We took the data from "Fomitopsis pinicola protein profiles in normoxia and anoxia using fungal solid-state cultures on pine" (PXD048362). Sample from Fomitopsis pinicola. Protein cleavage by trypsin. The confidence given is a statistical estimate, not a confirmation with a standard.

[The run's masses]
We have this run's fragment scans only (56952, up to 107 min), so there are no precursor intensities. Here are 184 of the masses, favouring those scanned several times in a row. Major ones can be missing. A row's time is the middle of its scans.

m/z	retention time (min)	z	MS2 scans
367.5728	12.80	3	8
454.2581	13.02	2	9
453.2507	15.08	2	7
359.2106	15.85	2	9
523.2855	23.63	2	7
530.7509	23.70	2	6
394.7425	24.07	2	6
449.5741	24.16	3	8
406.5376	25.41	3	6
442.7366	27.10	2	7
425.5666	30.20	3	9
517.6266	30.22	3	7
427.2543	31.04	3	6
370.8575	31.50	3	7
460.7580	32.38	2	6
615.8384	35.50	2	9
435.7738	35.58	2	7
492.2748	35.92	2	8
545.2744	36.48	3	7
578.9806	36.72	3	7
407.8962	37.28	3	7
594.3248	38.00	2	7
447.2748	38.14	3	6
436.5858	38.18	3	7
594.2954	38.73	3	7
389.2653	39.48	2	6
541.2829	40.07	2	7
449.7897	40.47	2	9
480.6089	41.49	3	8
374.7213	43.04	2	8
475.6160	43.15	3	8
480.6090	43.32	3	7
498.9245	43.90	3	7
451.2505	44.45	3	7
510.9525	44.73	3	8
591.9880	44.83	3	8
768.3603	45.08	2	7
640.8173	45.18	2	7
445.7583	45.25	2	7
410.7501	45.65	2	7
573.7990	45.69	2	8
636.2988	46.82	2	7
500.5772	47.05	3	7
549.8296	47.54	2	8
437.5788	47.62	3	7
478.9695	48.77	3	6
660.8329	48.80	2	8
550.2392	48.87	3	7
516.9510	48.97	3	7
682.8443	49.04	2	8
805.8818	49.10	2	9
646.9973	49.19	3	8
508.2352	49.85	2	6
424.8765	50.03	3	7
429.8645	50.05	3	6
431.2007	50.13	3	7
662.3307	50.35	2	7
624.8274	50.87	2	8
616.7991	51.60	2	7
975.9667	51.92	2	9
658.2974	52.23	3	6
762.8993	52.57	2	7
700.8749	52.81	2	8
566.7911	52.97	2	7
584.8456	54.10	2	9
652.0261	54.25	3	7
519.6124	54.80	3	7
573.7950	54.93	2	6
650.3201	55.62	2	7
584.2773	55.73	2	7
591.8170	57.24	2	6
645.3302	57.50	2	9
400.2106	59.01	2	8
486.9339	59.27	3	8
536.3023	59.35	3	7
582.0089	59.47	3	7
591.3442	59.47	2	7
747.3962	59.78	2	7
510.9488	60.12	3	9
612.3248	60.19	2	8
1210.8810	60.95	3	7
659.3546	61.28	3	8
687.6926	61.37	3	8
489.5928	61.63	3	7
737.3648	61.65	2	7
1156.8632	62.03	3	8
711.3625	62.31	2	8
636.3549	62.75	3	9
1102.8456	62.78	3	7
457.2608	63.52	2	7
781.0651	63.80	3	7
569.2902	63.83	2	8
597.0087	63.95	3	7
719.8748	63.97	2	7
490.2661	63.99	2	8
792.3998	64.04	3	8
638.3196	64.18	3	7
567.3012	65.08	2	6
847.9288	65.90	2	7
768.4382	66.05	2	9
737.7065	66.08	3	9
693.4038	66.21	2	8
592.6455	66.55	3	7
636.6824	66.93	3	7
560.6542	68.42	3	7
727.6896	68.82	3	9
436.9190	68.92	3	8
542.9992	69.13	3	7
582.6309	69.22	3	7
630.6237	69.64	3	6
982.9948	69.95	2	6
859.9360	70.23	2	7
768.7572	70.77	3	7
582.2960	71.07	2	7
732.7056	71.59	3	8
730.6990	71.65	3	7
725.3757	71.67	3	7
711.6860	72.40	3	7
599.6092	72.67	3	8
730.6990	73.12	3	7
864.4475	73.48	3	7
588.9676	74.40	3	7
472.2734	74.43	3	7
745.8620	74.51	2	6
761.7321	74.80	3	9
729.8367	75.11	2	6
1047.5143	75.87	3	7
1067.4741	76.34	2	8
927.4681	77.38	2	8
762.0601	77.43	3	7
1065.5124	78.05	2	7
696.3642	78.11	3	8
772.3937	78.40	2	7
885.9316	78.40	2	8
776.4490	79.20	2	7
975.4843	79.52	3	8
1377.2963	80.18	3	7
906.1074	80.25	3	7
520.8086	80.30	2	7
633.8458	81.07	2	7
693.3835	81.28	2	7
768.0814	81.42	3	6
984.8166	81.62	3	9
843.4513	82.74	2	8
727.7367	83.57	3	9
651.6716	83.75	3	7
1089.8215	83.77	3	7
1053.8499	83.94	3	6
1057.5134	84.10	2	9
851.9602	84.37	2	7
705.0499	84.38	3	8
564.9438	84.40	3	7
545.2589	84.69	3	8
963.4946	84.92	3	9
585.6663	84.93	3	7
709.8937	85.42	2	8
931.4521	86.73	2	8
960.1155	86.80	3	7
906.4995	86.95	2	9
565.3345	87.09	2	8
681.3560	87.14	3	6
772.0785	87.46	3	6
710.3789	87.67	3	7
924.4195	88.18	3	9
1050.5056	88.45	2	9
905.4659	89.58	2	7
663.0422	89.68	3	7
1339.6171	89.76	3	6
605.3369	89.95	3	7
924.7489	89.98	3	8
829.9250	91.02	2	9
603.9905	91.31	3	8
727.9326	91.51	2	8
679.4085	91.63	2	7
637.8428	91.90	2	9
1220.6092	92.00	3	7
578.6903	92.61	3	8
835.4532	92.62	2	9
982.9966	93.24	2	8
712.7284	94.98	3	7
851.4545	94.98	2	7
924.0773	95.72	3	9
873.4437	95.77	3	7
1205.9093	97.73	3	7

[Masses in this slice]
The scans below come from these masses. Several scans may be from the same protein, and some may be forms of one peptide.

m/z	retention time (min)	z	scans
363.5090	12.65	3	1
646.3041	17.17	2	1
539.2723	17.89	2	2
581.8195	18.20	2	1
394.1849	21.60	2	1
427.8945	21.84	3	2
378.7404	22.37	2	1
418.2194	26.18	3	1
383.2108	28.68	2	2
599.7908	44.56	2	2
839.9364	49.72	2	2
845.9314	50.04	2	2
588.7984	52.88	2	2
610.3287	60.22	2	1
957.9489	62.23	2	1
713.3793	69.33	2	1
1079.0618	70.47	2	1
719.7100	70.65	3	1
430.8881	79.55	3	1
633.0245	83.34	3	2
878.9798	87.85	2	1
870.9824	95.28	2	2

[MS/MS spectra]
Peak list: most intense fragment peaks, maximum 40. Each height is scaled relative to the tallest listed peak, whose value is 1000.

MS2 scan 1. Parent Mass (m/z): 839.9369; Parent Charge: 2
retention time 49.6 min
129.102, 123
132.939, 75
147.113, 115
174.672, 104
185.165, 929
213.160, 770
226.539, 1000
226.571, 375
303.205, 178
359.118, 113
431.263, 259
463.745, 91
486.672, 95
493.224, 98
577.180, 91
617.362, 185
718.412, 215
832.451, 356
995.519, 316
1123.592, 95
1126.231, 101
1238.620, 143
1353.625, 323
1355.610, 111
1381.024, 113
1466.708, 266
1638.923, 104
Top candidate: IVIDDQYNTSVQGVK
Probability: 0.99
From: Dihydrolipoyl dehydrogenase (FOMPIDRAFT_1026419, S8DJU4, Fomitopsis schrenkii)
Interpreted peaks:
129.102,y1-H2O
147.113,y1
185.165,a2
213.160,b2
303.205,y3
359.118,int. DDQ
431.263,y4
617.362,y6
718.412,y7
832.451,y8
995.519,y9
1123.592,y10
1238.620,y11
1353.625,y12
1466.708,y13

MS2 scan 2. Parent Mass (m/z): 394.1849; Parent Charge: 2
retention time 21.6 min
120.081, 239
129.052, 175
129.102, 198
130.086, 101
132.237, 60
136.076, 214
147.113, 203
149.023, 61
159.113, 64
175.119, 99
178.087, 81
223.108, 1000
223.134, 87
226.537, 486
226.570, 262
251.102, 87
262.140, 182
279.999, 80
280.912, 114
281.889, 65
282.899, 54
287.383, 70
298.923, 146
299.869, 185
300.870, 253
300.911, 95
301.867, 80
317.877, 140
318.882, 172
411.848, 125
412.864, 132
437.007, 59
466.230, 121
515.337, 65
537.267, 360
Top candidate: SYAGFDK
Probability: 0.95
From: Dienelactone hydrolase domain-containing protein (FOMPIDRAFT_1113931, S8EH26, Fomitopsis schrenkii)
Interpreted peaks:
120.081,Imm-F
129.102,y1-H2O
130.086,y1-NH3
136.076,Imm-Y
147.113,y1
223.108,a2
251.102,b2
262.140,y2
466.230,y4
537.267,y5

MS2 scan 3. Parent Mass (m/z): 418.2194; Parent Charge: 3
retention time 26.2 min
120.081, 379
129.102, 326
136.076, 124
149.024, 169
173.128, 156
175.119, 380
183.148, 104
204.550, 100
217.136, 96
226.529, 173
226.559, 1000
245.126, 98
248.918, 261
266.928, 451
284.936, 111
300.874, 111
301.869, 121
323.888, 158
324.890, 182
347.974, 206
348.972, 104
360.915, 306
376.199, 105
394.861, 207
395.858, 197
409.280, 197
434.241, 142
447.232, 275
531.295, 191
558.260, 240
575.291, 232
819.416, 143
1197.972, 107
Top candidate: TGKFPFQANSR
Probability: 0.99
From: Dihydrolipoyl dehydrogenase (FOMPIDRAFT_1026419, S8DJU4, Fomitopsis schrenkii)
Interpreted peaks:
120.081,Imm-F
175.119,y1
245.126,y2-NH3
376.199,y3
434.241,b4
447.232,y4
531.295,b5
558.260,y5-NH3
575.291,y5
819.416,y7

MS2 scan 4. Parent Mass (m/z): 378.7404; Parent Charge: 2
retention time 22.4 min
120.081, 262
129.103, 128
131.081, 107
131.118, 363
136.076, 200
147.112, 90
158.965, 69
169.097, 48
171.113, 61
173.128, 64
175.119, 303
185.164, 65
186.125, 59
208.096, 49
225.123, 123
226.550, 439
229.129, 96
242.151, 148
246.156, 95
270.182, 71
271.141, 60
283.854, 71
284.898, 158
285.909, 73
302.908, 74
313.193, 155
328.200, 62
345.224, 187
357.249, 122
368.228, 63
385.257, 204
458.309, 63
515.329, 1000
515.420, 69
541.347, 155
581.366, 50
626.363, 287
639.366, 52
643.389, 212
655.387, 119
Top candidate: LQGIVAR
Probability: 0.99
From: Dihydrodipicolinate synthetase (FOMPIDRAFT_75197, S8FWM8, Fomitopsis schrenkii)
Interpreted peaks:
171.113,int. GI
175.119,y1
225.123,b2-NH3
229.129,y2-NH3
242.151,b2
246.156,y2
270.182,int. GIV
328.200,y3-NH3
345.224,y3
458.309,y4
515.329,y5
626.363,y6-NH3
643.389,y6

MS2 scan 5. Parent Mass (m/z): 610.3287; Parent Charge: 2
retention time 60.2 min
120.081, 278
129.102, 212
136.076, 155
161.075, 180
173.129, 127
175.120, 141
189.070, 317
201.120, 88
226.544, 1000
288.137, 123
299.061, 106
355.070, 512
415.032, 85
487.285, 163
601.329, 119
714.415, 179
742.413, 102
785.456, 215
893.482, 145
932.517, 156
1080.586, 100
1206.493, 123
Top candidate: GMVFAINPTAAK
Probability: 0.99
From: Phytocyanin domain-containing protein (FOMPIDRAFT_1022156, S8EG36, Fomitopsis schrenkii)
Interpreted peaks:
120.081,Imm-F
129.102,y1-H2O
161.075,a2
189.070,b2
201.120,y2-NH3
288.137,b3
487.285,y5
601.329,y6
714.415,y7
785.456,y8
932.517,y9

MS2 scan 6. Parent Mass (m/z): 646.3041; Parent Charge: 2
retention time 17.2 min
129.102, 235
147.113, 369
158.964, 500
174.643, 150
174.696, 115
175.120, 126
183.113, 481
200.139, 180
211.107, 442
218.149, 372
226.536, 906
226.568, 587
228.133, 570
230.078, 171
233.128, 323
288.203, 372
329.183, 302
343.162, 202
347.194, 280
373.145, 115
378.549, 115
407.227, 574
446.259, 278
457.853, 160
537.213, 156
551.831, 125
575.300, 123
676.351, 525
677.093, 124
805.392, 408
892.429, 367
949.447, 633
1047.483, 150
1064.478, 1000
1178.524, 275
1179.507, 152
Top candidate: LNDGSETEVEAK
Probability: 0.99
From: Dihydrolipoyl dehydrogenase (FOMPIDRAFT_1026419, S8DJU4, Fomitopsis schrenkii)
Interpreted peaks:
129.102,y1-H2O
147.113,y1
200.139,a2
211.107,b2-NH3
218.149,y2
228.133,b2
230.078,int. ND
329.183,y3-H2O
343.162,b3
347.194,y3
446.259,y4
575.300,y5
676.351,y6
805.392,y7
892.429,y8
949.447,y9
1064.478,y10
1178.524,y11

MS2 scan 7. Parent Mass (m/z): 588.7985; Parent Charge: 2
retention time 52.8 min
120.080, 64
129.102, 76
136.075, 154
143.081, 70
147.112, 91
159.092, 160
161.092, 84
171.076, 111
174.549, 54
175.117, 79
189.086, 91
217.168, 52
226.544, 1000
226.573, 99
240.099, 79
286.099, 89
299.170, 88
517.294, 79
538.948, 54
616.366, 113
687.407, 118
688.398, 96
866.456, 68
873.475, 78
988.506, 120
Top candidate: STDWAVQLEK
Probability: 0.99
From: Enoyl reductase (ER) domain-containing protein (FOMPIDRAFT_1168623, S8DW86, Fomitopsis schrenkii)
Interpreted peaks:
129.102,y1-H2O
147.112,y1
159.092,Imm-W
161.092,a2
171.076,b2-H2O
189.086,b2
286.099,b3-H2O
299.170,int. AVQ
517.294,y4
616.366,y5
687.407,y6
873.475,y7
988.506,y8

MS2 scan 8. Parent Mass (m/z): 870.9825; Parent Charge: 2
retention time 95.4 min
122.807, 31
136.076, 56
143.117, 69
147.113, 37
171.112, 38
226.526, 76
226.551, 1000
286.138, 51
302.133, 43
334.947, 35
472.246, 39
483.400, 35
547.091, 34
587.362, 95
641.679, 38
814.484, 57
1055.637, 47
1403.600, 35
Top candidate: GIDVSDVQLNLPVMLK
Probability: 0.90
From: Dihydrolipoyl dehydrogenase (FOMPIDRAFT_1026419, S8DJU4, Fomitopsis schrenkii)
Interpreted peaks:
143.117,a2
147.113,y1
171.112,b2
286.138,b3
472.246,b5
587.362,y5
814.484,y7
1055.637,y9

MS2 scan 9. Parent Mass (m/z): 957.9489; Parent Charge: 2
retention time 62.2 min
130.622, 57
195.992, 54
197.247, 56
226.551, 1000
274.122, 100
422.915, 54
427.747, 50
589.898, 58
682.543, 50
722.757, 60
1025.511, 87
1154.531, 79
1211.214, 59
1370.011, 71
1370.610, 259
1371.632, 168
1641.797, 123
Top candidate: IC(cam)ATVSEESFVEQYPR
Probability: 0.90
From: Dihydrodipicolinate synthetase (FOMPIDRAFT_75197, S8FWM8, Fomitopsis schrenkii)
Interpreted peaks:
274.122,b2
1025.511,y8
1154.531,y9
1370.610,y11
1641.797,y14

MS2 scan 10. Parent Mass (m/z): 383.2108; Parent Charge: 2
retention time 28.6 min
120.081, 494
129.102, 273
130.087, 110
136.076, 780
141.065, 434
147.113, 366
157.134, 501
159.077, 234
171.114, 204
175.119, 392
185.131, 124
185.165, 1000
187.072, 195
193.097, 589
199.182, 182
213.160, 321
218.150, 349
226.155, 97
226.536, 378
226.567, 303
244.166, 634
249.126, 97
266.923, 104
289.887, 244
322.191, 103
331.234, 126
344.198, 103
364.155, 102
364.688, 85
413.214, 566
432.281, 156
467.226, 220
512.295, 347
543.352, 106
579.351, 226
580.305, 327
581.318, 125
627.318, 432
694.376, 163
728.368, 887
Top candidate: ADFTIAK
Probability: 0.95
From: Dihydrodipicolinate synthetase (FOMPIDRAFT_75197, S8FWM8, Fomitopsis schrenkii)
Interpreted peaks:
120.081,Imm-F
129.102,y1-H2O
130.087,y1-NH3
147.113,y1
159.077,a2
187.072,b2
218.150,y2
331.234,y3
432.281,y4
579.351,y5
694.376,y6

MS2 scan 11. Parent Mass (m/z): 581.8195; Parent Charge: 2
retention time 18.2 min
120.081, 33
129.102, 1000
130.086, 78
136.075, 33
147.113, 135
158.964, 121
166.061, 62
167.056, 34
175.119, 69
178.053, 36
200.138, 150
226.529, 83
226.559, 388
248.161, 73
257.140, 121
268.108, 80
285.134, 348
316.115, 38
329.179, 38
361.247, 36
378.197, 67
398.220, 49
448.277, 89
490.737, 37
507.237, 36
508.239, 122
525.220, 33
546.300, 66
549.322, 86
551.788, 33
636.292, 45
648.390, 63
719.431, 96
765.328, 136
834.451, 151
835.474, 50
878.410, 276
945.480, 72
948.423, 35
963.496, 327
Top candidate: AKEDAVTSLTK
Probability: 0.99
From: Dihydrolipoyl dehydrogenase (FOMPIDRAFT_1026419, S8DJU4, Fomitopsis schrenkii)
Interpreted peaks:
129.102,y1-H2O
130.086,y1-NH3
147.113,y1
200.138,b2
248.161,y2
316.115,int. EDA
329.179,b3
361.247,y3
448.277,y4
546.300,y10 2+
549.322,y5
648.390,y6
719.431,y7
834.451,y8
945.480,y9-H2O
963.496,y9
Probably mixed in: FHIEEEGSSK (2+), giving b2 285.134, y4 378.197, b3 398.220, y5 507.237, y7 765.328, y8 878.410

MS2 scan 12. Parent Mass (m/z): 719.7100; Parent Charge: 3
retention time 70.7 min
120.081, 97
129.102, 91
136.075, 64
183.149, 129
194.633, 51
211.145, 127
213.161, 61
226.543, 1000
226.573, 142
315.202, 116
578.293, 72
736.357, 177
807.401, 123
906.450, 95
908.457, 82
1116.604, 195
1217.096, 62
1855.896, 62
Top candidate: AALDDAGLNTVPIVAGTGTGSTR
Probability: 0.60
From: Dihydrodipicolinate synthetase (FOMPIDRAFT_75197, S8FWM8, Fomitopsis schrenkii), if the peptide is right
Interpreted peaks:
578.293,y6
736.357,y8
807.401,y9
906.450,y10
1116.604,y12

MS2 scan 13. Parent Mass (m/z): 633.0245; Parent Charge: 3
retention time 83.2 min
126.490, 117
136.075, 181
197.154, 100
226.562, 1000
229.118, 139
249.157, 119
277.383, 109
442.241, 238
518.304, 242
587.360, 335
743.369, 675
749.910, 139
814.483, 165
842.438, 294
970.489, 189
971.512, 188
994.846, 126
Against scan 8, the neutral mass is about 156.10 Da heavier. Recurring here: scan 8's y5 and y7. Moved by the same mass: that scan's b3 to 442.241 (b4 here).
Top candidate: RGIDVSDVQLNLPVMLK
Probability: 0.90
From: Dihydrolipoyl dehydrogenase (FOMPIDRAFT_1026419, S8DJU4, Fomitopsis schrenkii)
Interpreted peaks:
229.118,int. ID
442.241,b4
587.360,y5
743.369,b7
814.483,y7
842.438,b8
970.489,b9

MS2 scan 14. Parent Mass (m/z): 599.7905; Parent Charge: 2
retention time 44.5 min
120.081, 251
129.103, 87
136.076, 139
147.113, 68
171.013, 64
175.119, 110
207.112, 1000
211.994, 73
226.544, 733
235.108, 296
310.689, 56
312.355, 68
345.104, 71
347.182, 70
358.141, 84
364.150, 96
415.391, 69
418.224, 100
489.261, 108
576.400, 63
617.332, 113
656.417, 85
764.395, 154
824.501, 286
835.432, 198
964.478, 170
Top candidate: SFEAFQAAAEK
Probability: 0.99
From: Phytocyanin domain-containing protein (FOMPIDRAFT_1022156, S8EG36, Fomitopsis schrenkii)
Interpreted peaks:
120.081,Imm-F
129.103,y1-H2O
147.113,y1
207.112,a2
235.108,b2
364.150,b3
418.224,y4
489.261,y5
617.332,y6
764.395,y7
835.432,y8
964.478,y9

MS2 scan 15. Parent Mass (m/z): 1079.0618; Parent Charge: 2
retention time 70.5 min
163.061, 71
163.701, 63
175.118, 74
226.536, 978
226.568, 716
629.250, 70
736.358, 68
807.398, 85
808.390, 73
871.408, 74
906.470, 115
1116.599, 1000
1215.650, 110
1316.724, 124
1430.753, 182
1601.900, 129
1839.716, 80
Top candidate: AALDDAGLNTVPIVAGTGTGSTR
Probability: 0.90
From: Dihydrodipicolinate synthetase (FOMPIDRAFT_75197, S8FWM8, Fomitopsis schrenkii)
Interpreted peaks:
175.118,y1
736.358,y8
807.398,y9
906.470,y10
1116.599,y12
1215.650,y13
1316.724,y14
1430.753,y15

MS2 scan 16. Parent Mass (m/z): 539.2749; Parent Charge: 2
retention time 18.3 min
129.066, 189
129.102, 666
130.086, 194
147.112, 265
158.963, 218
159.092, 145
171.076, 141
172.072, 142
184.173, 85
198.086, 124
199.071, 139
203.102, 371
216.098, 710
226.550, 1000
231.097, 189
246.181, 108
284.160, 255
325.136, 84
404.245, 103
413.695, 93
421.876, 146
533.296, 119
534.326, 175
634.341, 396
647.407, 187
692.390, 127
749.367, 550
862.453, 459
Top candidate: TNLDTEGTVK
Probability: 0.99
From: Dihydrolipoyl dehydrogenase (FOMPIDRAFT_1026419, S8DJU4, Fomitopsis schrenkii)
Interpreted peaks:
129.102,y1-H2O
130.086,y1-NH3
147.112,y1
198.086,b2-H2O
199.071,b2-NH3
203.102,int. TE-CO
216.098,b2
231.097,int. TE
246.181,y2
404.245,y4
533.296,y5
634.341,y6
749.367,y7
862.453,y8

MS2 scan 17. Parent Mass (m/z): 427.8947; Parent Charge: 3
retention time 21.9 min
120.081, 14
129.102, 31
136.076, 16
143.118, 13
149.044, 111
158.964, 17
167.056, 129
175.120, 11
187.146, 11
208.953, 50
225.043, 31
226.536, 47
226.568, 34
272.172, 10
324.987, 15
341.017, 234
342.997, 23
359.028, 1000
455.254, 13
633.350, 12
Top candidate: DGTVYLKTEGAK
Probability: 0.60
From: Dihydrolipoyl dehydrogenase (FOMPIDRAFT_1026419, S8DJU4, Fomitopsis schrenkii), if the peptide is right
Interpreted peaks:
129.102,y1-H2O
136.076,Imm-Y
455.254,y8 2+
633.350,y6

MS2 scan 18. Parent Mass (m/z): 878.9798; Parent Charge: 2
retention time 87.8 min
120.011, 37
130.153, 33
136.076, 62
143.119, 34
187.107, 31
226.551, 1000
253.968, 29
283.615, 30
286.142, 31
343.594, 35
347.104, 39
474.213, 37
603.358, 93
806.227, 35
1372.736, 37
Top candidate: GIDVSDVQLNLPVM(ox)LK
Probability: 0.60
From: Dihydrolipoyl dehydrogenase (FOMPIDRAFT_1026419, S8DJU4, Fomitopsis schrenkii), if the peptide is right
Interpreted peaks:
143.119,a2
286.142,b3
603.358,y5
1372.736,y12

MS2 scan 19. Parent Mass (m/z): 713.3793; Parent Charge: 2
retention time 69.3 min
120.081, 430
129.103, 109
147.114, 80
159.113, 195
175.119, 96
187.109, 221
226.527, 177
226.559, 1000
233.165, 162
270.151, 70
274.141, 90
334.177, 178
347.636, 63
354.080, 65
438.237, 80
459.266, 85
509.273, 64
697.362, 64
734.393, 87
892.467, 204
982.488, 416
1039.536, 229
Top candidate: SSVIFSAFQGQVR
Probability: 0.98
From: Ubiquitin C-terminal hydrolase Ubp10 (DAEQUDRAFT_722564, A0A165T4X5, Daedalea quercina)
Interpreted peaks:
120.081,Imm-F
175.119,y1
274.141,b3
459.266,y4
734.393,y6
892.467,y8
1039.536,y9

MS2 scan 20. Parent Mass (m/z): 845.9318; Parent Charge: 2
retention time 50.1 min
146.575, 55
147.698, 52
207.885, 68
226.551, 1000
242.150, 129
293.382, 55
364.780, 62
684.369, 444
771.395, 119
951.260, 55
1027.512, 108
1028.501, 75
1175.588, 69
Top candidate: LQQFFGGAASPPNGATK
Probability: 0.90
From: Dienelactone hydrolase domain-containing protein (FOMPIDRAFT_1113931, S8EH26, Fomitopsis schrenkii)
Interpreted peaks:
242.150,b2
684.369,y7
771.395,y8
1027.512,y12

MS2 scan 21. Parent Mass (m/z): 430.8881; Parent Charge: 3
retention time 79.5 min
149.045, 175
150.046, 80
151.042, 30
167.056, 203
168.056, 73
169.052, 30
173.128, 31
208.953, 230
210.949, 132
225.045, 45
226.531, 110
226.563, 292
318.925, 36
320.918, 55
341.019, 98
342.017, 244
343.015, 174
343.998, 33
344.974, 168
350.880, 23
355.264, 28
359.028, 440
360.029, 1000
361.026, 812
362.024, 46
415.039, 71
Top candidate: no reliable match

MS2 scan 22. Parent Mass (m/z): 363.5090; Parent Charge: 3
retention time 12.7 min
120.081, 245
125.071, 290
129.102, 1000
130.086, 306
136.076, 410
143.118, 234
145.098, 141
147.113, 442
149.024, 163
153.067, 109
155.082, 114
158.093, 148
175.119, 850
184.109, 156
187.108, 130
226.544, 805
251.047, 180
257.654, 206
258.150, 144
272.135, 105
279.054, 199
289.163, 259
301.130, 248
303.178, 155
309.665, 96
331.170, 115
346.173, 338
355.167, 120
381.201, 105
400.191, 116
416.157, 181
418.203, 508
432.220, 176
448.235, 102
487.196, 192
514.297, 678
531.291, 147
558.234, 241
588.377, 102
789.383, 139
Top candidate: YHDAALENR
Probability: 0.99
From: Enoyl reductase (ER) domain-containing protein (FOMPIDRAFT_1168623, S8DW86, Fomitopsis schrenkii)
Interpreted peaks:
136.076,Imm-Y
158.093,y1-NH3
175.119,y1
272.135,y2-NH3
289.163,y2
301.130,b2
400.191,y3-H2O
416.157,b3
418.203,y3
487.196,b4
531.291,y4
558.234,b5

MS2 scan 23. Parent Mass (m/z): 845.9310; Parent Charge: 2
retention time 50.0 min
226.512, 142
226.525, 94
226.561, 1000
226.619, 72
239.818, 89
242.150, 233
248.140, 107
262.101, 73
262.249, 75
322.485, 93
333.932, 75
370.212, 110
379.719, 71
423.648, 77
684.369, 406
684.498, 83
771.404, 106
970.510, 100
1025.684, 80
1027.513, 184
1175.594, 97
The same precursor as scan 20 and at about the same time. Recurring here: scan 20's b2, y7, y8 and y12.
Top candidate: LQQFFGGAASPPNGATK
Probability: 0.90
From: Dienelactone hydrolase domain-containing protein (FOMPIDRAFT_1113931, S8EH26, Fomitopsis schrenkii)
Interpreted peaks:
242.150,b2
370.212,b3
684.369,y7
771.404,y8
970.510,y11
1027.513,y12

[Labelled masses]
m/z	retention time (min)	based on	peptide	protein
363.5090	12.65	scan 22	YHDAALENR	Enoyl reductase (ER) domain-containing protein (S8DW86)
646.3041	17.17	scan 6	LNDGSETEVEAK	Dihydrolipoyl dehydrogenase (S8DJU4)
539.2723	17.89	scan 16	TNLDTEGTVK	Dihydrolipoyl dehydrogenase (S8DJU4)
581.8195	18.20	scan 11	AKEDAVTSLTK	Dihydrolipoyl dehydrogenase (S8DJU4)
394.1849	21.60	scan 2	SYAGFDK	Dienelactone hydrolase domain-containing protein (S8EH26)
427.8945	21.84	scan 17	DGTVYLKTEGAK (uncertain)	Dihydrolipoyl dehydrogenase (S8DJU4), if the peptide is right
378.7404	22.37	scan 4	LQGIVAR	Dihydrodipicolinate synthetase (S8FWM8)
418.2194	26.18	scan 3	TGKFPFQANSR	Dihydrolipoyl dehydrogenase (S8DJU4)
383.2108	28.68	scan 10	ADFTIAK	Dihydrodipicolinate synthetase (S8FWM8)
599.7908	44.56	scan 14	SFEAFQAAAEK	Phytocyanin domain-containing protein (S8EG36)
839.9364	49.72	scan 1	IVIDDQYNTSVQGVK	Dihydrolipoyl dehydrogenase (S8DJU4)
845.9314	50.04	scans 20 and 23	LQQFFGGAASPPNGATK	Dienelactone hydrolase domain-containing protein (S8EH26)
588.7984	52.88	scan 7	STDWAVQLEK	Enoyl reductase (ER) domain-containing protein (S8DW86)
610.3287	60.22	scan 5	GMVFAINPTAAK	Phytocyanin domain-containing protein (S8EG36)
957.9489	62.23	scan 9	IC(cam)ATVSEESFVEQYPR	Dihydrodipicolinate synthetase (S8FWM8)
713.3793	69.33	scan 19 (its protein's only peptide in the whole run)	SSVIFSAFQGQVR	Ubiquitin C-terminal hydrolase Ubp10 (A0A165T4X5) (rests on one peptide)
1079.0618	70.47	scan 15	AALDDAGLNTVPIVAGTGTGSTR	Dihydrodipicolinate synthetase (S8FWM8)
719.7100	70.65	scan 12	AALDDAGLNTVPIVAGTGTGSTR (uncertain)	Dihydrodipicolinate synthetase (S8FWM8), if the peptide is right
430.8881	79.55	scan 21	no label	-
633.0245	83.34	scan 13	RGIDVSDVQLNLPVMLK	Dihydrolipoyl dehydrogenase (S8DJU4)
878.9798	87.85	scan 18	GIDVSDVQLNLPVM(ox)LK (uncertain)	Dihydrolipoyl dehydrogenase (S8DJU4), if the peptide is right
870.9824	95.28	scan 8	GIDVSDVQLNLPVMLK	Dihydrolipoyl dehydrogenase (S8DJU4)

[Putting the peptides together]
- Scans 1, 3, 6, 8, 11, 13 and 16: 7 peptides of Dihydrolipoyl dehydrogenase (FOMPIDRAFT_1026419, S8DJU4, Fomitopsis schrenkii). These scans cover residues 104-131, 161-172, 333-347, 414-424 and 427-436 of its 505 residues. Scans 17 and 18 may belong here too.
- Scans 2, 20 and 23: 2 peptides of Dienelactone hydrolase domain-containing protein (FOMPIDRAFT_1113931, S8EH26, Fomitopsis schrenkii). These scans cover residues 30-36 and 107-123 of its 265 residues.
- Scans 4, 9, 10 and 15: 4 peptides of Dihydrodipicolinate synthetase (FOMPIDRAFT_75197, S8FWM8, Fomitopsis schrenkii). These scans cover residues 79-101, 197-212 and 275-288 of its 345 residues. Scan 12 may belong here too.
- Scans 5 and 14: 2 peptides of Phytocyanin domain-containing protein (FOMPIDRAFT_1022156, S8EG36, Fomitopsis schrenkii). These scans cover residues 119-141 of its 207 residues.
- Scans 7 and 22: 2 peptides of Enoyl reductase (ER) domain-containing protein (FOMPIDRAFT_1168623, S8DW86, Fomitopsis schrenkii). These scans cover residues 24-32 and 228-237 of its 367 residues.